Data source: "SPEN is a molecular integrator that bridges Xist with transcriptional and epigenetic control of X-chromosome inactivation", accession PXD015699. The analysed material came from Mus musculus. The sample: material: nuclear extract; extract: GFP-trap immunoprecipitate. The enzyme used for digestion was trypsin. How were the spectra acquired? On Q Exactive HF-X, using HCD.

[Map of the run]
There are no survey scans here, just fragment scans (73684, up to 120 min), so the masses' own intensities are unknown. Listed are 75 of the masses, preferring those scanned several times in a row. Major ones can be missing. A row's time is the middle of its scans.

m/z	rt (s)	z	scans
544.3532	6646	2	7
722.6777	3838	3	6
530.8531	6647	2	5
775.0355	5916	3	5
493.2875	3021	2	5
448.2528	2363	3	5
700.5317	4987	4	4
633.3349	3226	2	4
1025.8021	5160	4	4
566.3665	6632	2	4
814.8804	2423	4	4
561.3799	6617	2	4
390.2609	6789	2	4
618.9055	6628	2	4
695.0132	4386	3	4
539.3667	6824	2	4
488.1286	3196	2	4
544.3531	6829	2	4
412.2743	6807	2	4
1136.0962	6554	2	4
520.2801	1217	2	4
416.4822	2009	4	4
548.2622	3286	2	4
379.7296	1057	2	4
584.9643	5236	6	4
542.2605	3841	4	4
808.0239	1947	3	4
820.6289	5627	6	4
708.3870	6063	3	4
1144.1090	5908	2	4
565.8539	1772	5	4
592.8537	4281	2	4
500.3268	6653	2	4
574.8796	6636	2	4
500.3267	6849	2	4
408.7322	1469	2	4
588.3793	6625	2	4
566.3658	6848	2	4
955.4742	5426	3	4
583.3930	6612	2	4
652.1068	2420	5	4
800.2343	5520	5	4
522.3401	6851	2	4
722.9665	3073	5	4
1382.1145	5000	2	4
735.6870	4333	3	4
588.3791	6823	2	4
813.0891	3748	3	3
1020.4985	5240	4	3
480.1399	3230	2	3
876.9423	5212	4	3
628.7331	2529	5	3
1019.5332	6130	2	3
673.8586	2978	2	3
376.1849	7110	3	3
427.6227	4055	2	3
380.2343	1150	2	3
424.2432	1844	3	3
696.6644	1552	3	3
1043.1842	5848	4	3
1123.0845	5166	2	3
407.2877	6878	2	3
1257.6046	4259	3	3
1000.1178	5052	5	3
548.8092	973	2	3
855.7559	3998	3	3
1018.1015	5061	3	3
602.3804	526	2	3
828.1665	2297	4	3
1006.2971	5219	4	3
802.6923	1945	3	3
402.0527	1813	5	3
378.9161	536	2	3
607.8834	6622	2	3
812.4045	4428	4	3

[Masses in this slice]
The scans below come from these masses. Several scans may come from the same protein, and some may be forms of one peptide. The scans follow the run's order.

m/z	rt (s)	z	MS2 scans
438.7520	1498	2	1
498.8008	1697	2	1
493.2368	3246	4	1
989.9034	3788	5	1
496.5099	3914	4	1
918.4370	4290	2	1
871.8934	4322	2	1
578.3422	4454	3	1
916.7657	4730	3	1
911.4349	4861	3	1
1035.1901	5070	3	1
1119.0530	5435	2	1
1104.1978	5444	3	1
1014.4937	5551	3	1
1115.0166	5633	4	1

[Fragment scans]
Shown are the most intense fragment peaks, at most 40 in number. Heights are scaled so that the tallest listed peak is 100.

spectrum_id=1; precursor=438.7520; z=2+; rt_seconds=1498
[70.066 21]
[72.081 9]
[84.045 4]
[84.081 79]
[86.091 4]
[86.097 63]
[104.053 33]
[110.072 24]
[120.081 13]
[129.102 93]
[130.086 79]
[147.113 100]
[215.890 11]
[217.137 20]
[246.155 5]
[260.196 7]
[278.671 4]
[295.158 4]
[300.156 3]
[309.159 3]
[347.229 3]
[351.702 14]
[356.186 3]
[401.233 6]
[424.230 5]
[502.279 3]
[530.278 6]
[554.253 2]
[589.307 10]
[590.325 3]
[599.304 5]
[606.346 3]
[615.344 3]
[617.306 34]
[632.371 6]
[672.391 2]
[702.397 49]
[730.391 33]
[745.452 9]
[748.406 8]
Explained peaks: 84.045 [E-18 immonium], 84.081 [K-17 immonium], 86.097 [L/I immonium], 104.053 [M immonium], 129.102 [y1-18], 130.086 [y1-17], 147.113 [y1], 217.137 [a2], 260.196 [y2], 300.156 [b5-18^2+], 309.159 [b5^2+], 347.229 [y3], 401.233 [b3], 502.279 [a4], 530.278 [b4], 599.304 [b5-18], 615.344 [y5-17], 617.306 [b5], 632.371 [y5], 702.397 [a6], 730.391 [b6], 745.452 [y6]
Matches:
1) MLRESLK | firm, 99%
From: Nuclear pore complex protein Nup155 (Nup155, Q99P88)

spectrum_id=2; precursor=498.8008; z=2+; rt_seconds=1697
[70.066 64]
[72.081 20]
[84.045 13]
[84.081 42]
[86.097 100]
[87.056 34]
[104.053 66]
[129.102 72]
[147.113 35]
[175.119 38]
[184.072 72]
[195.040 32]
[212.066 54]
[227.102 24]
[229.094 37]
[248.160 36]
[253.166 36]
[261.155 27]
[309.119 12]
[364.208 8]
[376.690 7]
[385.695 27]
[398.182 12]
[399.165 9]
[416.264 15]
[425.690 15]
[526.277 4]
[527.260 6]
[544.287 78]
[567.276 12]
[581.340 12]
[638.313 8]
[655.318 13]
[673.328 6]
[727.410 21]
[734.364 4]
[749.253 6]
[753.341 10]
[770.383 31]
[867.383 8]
Explained peaks: -
Matches: unidentified

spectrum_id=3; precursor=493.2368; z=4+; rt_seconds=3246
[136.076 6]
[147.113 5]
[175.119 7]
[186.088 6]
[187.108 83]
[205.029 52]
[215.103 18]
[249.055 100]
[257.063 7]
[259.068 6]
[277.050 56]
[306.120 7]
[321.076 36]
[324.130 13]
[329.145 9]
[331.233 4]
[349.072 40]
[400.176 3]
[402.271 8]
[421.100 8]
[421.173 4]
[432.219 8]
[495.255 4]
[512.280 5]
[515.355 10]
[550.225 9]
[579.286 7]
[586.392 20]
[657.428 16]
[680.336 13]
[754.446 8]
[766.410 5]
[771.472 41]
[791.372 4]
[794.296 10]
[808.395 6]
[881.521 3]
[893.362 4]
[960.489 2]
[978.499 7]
Explained peaks: 175.119 [y1], 306.120 [b3-18], 324.130 [b3], 432.219 [y3], 550.225 [b5], 579.286 [y4], 680.336 [y5], 791.372 [y6-17], 794.296 [b7], 808.395 [y6], 893.362 [b8], 960.489 [y8-18], 978.499 [y8]
Matches:
1) HGEPEEDVVGLQTFQER | good, 90%
From: Nuclear pore complex protein Nup155 (Nup155, Q99P88)

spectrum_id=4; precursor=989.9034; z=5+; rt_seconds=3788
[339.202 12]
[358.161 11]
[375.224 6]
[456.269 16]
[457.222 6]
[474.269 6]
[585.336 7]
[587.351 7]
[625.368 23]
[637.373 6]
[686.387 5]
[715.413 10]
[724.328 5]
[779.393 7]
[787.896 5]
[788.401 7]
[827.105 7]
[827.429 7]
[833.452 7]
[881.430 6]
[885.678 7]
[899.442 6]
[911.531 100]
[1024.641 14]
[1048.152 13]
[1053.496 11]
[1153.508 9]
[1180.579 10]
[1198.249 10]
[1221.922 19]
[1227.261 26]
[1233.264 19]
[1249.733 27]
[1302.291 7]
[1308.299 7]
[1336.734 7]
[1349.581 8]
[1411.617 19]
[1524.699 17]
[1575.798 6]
Explained peaks: -
Matches: unassigned

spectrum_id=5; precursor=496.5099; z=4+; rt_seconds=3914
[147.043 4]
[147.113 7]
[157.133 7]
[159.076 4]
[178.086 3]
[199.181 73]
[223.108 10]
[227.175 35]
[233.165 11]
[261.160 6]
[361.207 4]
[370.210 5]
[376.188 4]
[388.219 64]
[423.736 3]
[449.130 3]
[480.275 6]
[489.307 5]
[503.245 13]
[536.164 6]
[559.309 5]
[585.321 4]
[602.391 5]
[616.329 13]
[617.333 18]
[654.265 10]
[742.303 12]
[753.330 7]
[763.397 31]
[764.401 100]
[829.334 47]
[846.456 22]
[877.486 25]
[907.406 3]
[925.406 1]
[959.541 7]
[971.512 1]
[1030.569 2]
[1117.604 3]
Explained peaks: 147.113 [y1], 361.207 [y3], 423.736 [y7^2+], 480.275 [y8^2+], 489.307 [y4], 559.309 [y10^2+], 602.391 [y5], 753.330 [b7], 846.456 [y7], 959.541 [y8], 1030.569 [y9], 1117.604 [y10]
Matches:
1) VDGHSWALSAIDELKVDK | good, 90%
From: Nuclear pore complex protein Nup155 (Nup155, Q99P88)

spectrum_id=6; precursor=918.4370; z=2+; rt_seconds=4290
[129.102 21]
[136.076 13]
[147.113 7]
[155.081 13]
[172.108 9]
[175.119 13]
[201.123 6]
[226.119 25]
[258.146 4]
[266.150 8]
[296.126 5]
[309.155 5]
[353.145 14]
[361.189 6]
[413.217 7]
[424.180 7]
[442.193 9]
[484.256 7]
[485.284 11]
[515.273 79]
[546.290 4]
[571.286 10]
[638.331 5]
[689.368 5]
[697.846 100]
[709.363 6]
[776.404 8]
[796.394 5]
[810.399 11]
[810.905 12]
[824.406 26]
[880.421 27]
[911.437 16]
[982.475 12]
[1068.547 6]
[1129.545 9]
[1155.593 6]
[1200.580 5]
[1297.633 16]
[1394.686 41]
Explained peaks: 155.081 [internal PG], 175.119 [y1], 226.119 [internal PGA], 266.150 [internal APP], 296.126 [b3-18], 353.145 [b4-18], 413.217 [internal PPAF], 424.180 [b5-18], 442.193 [b5], 484.256 [internal PPAFA], 515.273 [y4], 571.286 [internal PPAFAS], 697.846 [y13^2+], 810.399 [y16^2+], 810.905 [y16^2+ M+1], 824.406 [y7], 911.437 [y8], 982.475 [y9], 1129.545 [y10], 1200.580 [y11], 1297.633 [y12], 1394.686 [y13]
Matches:
1) ESPGAPPAFASPPDPWGR | firm, 99%
From: Fibrosin (Fbrs, A0A1N9PTV1)

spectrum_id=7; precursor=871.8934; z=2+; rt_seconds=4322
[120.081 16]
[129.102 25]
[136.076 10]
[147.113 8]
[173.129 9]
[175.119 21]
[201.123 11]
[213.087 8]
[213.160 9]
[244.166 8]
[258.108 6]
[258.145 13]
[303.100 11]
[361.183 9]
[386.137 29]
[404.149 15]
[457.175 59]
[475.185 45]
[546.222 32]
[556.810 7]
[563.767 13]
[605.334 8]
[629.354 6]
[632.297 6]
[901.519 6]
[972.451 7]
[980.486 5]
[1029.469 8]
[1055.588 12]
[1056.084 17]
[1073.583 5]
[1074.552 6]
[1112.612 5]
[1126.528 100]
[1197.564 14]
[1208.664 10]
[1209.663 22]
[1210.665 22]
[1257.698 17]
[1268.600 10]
Explained peaks: 175.119 [y1], 258.108 [internal AEG], 303.100 [b2], 361.183 [y3], 386.137 [b3-18], 404.149 [b3], 457.175 [b4-18], 475.185 [b4], 546.222 [b5], 563.767 [y11^2+], 632.297 [y6], 972.451 [y9], 1029.469 [y10], 1126.528 [y11], 1197.564 [y12], 1268.600 [y13]
Matches:
1) [Acetyl]-METAAAPGPGWAAEGER | firm, 99%
From: Fibrosin (Fbrs, A0A1N9PTV1)

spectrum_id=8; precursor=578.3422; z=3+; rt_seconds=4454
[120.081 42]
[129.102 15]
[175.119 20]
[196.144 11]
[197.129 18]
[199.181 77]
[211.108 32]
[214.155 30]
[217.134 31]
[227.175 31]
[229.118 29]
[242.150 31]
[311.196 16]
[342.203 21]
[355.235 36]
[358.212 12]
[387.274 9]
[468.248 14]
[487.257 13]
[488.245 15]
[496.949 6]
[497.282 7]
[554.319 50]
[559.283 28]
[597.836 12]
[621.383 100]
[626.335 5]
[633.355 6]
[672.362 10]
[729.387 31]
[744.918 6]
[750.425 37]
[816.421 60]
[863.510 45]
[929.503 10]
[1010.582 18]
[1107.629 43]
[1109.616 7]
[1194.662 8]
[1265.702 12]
Explained peaks: 120.081 [F immonium], 175.119 [y1], 199.181 [a2], 214.155 [internal LQ-28], 227.175 [b2], 242.150 [internal LQ], 311.196 [y5^2+], 355.235 [b3], 358.212 [internal PFL], 387.274 [y3], 487.257 [internal PFLE], 497.282 [y8-17^2+], 554.319 [y9^2+], 597.836 [y10^2+], 621.383 [y5], 633.355 [y11^2+], 744.918 [y13-18^2+], 750.425 [y6], 863.510 [y7], 1010.582 [y8], 1107.629 [y9], 1194.662 [y10], 1265.702 [y11]
Matches:
1) LLQIASPFLEPHLVR | firm, 99%
From: Nuclear pore complex protein Nup155 (Nup155, Q99P88)

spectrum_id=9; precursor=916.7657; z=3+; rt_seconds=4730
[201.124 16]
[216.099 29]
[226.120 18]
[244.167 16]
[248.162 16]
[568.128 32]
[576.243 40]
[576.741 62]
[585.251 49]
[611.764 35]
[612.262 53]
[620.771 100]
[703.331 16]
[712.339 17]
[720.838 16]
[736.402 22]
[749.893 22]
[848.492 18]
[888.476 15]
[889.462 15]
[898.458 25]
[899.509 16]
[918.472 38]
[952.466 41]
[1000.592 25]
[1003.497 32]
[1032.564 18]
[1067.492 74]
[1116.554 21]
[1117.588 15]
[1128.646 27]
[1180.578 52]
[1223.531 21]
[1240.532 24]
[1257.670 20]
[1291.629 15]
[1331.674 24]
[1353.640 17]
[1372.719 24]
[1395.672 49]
Explained peaks: 201.124 [internal IS], 216.099 [internal SQ], 248.162 [y2], 576.243 [b10-18^2+], 576.741 [b10-17^2+], 585.251 [b10^2+], 611.764 [b11-18^2+], 612.262 [b11-17^2+], 620.771 [b11^2+], 720.838 [b13^2+], 736.402 [y6], 952.466 [y8], 1003.497 [y9-64], 1067.492 [y9], 1180.578 [y10], 1223.531 [b11-17], 1240.532 [b11], 1291.629 [y11-17], 1331.674 [y12-64], 1353.640 [b12], 1395.672 [y12]
Matches:
1) QYSHHSSVQDAISQLDSELM[Oxidation]DITK | good, 90%
From: Nuclear pore complex protein Nup155 (Nup155, Q99P88)

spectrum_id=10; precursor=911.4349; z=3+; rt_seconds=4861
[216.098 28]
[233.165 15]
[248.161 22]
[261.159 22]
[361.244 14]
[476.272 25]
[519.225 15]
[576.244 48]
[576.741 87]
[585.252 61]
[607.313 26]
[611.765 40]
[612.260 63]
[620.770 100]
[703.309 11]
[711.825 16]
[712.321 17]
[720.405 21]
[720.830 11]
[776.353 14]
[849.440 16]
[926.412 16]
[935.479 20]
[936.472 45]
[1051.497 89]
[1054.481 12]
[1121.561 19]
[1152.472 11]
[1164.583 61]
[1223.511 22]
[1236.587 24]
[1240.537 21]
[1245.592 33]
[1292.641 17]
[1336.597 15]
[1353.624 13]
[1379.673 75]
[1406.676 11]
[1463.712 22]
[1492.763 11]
Relative to scan 9, the neutral mass is about 15.99 Da lighter. Recurring here: scan 9's b10^2+, b11, b11^2+, b12, b13^2+ and y2. Shifted by that mass: that scan's y8 to 936.472, y9 to 1051.497, y10 to 1164.583, y12 to 1379.673.
Explained peaks: 216.098 [internal SQ], 248.161 [y2], 361.244 [y3], 476.272 [y4], 519.225 [b9-17^2+], 576.244 [b10-18^2+], 576.741 [b10-17^2+], 585.252 [b10^2+], 607.313 [y5], 611.765 [b11-18^2+], 612.260 [b11-17^2+], 620.770 [b11^2+], 711.825 [b13-18^2+], 712.321 [b13-17^2+], 720.830 [b13^2+], 849.440 [y7], 926.412 [b8], 936.472 [y8], 1051.497 [y9], 1152.472 [b10-17], 1164.583 [y10], 1223.511 [b11-17], 1240.537 [b11], 1292.641 [y11], 1336.597 [b12-17], 1353.624 [b12], 1379.673 [y12], 1492.763 [y13]
Matches:
1) QYSHHSSVQDAISQLDSELMDITK | firm, 99%
From: Nuclear pore complex protein Nup155 (Nup155, Q99P88)

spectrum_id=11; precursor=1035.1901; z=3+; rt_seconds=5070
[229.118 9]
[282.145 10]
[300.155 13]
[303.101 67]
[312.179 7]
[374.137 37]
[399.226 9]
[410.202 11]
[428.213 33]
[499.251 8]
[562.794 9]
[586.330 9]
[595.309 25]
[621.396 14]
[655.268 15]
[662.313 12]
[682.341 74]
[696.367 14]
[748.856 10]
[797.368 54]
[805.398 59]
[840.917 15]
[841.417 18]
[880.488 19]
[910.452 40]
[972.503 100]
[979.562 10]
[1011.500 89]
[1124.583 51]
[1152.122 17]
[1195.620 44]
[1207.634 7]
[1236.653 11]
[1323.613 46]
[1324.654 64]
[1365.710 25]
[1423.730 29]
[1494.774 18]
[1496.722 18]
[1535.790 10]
Explained peaks: 229.118 [internal VE], 282.145 [internal PTT-18], 300.155 [internal PTT], 303.101 [b2], 312.179 [y2], 374.137 [b3], 428.213 [internal PTTQ], 562.794 [y9^2+], 595.309 [y4], 682.341 [y5], 696.367 [internal PVKQEN], 748.856 [b13^2+], 797.368 [y6], 805.398 [b14^2+], 840.917 [b15^2+], 841.417 [b15^2+ M+1], 910.452 [y7], 1011.500 [y8], 1124.583 [y9], 1195.620 [y10], 1207.634 [y21-17^2+], 1324.654 [y11], 1365.710 [y24^2+], 1423.730 [y12], 1494.774 [y13]
Matches:
1) [Acetyl]-MEAPTTQPVKQENLAVEALTLDSPWHR | firm, 99%
From: Zinc finger protein 444 (Zfp444, Q3TDV8)

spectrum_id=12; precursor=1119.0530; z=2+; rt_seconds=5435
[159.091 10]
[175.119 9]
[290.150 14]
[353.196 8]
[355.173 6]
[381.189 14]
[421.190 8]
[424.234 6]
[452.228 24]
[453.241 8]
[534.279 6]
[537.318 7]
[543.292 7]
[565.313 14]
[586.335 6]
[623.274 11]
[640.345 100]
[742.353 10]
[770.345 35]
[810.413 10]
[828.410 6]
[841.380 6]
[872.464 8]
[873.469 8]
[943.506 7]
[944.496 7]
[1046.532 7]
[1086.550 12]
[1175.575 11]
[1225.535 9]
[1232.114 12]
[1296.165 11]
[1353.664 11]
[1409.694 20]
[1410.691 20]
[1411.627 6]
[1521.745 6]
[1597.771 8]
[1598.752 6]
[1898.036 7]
Explained peaks: 159.091 [W immonium], 381.189 [internal PPW], 452.228 [internal PPWA], 543.292 [y5], 565.313 [internal PPWAL], 640.345 [y6], 810.413 [b10-18], 828.410 [b10], 1409.694 [y15], 1410.691 [y15 M+1], 1597.771 [b19]
Matches:
1) AAAVAQGTSAPGPEGGGAFPPWALG | tentative, 60%
From: Zinc finger protein 444 (Zfp444, Q3TDV8), if the peptide is right

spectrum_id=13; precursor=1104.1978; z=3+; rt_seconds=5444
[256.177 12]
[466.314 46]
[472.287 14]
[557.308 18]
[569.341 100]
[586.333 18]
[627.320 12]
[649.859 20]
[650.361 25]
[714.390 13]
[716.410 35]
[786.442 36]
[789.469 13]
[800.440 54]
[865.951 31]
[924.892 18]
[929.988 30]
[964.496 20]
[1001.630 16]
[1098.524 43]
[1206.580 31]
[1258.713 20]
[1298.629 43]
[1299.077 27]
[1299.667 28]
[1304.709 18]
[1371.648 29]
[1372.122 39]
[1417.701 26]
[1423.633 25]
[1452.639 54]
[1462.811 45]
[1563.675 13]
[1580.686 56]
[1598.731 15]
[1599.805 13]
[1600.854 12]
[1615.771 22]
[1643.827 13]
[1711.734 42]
Explained peaks: -
Matches: not identified

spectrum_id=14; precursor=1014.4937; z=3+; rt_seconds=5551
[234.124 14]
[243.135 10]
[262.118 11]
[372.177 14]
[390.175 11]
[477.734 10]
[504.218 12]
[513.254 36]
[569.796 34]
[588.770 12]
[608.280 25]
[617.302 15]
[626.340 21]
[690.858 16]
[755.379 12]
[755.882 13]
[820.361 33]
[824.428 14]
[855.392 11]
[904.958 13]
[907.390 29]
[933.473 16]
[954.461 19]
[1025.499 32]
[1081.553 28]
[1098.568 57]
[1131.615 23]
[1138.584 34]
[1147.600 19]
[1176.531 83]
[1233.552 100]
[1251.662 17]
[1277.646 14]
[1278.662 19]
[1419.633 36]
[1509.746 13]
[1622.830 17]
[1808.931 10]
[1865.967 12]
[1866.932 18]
Explained peaks: 243.135 [internal LE], 372.177 [internal LEE], 477.734 [b9^2+], 513.254 [b10^2+], 569.796 [b11^2+], 588.770 [y12^2+], 608.280 [y6], 626.340 [b12^2+], 690.858 [b13^2+], 755.379 [b14^2+], 755.882 [b14^2+ M+1], 820.361 [y8], 855.392 [b8], 904.958 [b16^2+], 907.390 [y9], 933.473 [b17^2+], 954.461 [b9], 1025.499 [b10], 1138.584 [b11], 1176.531 [y12], 1233.552 [y13], 1251.662 [b12], 1419.633 [y14], 1509.746 [b14], 1622.830 [b15], 1808.931 [b16]
Matches:
1) RPQSGEEAVALLEELWGPATSPDGSSAMR | good, 90%
From: Zinc finger protein 444 (Zfp444, Q3TDV8)

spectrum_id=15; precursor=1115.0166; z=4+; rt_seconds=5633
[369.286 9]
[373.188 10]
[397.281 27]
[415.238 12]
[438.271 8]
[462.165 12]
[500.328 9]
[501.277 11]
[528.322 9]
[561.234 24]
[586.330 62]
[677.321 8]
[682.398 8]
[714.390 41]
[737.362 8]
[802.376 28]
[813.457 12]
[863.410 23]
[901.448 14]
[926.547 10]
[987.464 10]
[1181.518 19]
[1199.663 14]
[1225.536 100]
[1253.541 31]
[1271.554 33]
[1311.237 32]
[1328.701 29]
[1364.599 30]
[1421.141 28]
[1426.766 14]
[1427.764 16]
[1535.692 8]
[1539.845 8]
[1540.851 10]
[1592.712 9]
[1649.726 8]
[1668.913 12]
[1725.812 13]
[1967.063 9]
Explained peaks: 369.286 [a4], 373.188 [internal PFQ], 397.281 [b4], 500.328 [a5], 528.322 [b5], 677.321 [y11^2+], 682.398 [b7-18], 737.362 [y6], 863.410 [y14^2+], 987.464 [y16^2+], 1225.536 [y10], 1271.554 [y21^2+], 1364.599 [y22^2+], 1421.141 [y23^2+], 1649.726 [y27^2+], 1725.812 [y14]
Matches:
1) GILLMTASENEDNDILWCVNHDTFPFQKPMMETQMTTR | good, 90%
From: Nuclear pore complex protein Nup155 (Nup155, Q99P88)

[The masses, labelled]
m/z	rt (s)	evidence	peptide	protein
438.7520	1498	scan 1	MLRESLK	Nup155
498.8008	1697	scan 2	unknown	-
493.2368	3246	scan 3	HGEPEEDVVGLQTFQER	Nup155
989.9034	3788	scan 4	unknown	-
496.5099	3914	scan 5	VDGHSWALSAIDELKVDK	Nup155
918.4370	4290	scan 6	ESPGAPPAFASPPDPWGR	Fbrs
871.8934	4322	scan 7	[Acetyl]-METAAAPGPGWAAEGER	Fbrs
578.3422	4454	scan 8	LLQIASPFLEPHLVR	Nup155
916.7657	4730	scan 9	QYSHHSSVQDAISQLDSELM[Oxidation]DITK	Nup155
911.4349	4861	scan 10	QYSHHSSVQDAISQLDSELMDITK	Nup155
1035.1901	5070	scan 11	[Acetyl]-MEAPTTQPVKQENLAVEALTLDSPWHR	Zfp444
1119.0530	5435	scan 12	AAAVAQGTSAPGPEGGGAFPPWALG (uncertain)	Zfp444, if the peptide is right
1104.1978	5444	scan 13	unknown	-
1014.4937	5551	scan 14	RPQSGEEAVALLEELWGPATSPDGSSAMR	Zfp444
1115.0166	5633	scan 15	GILLMTASENEDNDILWCVNHDTFPFQKPMMETQMTTR	Nup155

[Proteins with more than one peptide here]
- Scans 1, 3, 5, 8, 9, 10 and 15: 6 peptides of Nuclear pore complex protein Nup155 (Nup155, Q99P88). These scans cover residues 416-471, 896-902, 952-968, 1052-1066 and 1164-1187 of its 1391 residues.
- Scans 6 and 7: 2 peptides of Fibrosin (Fbrs, A0A1N9PTV1). These scans cover residues 1-17 and 723-740 of its 980 residues.
- Scans 11 and 14: 2 peptides of Zinc finger protein 444 (Zfp444, Q3TDV8). These scans cover residues 1-27 and 89-117 of its 331 residues. Scan 12 may belong here too.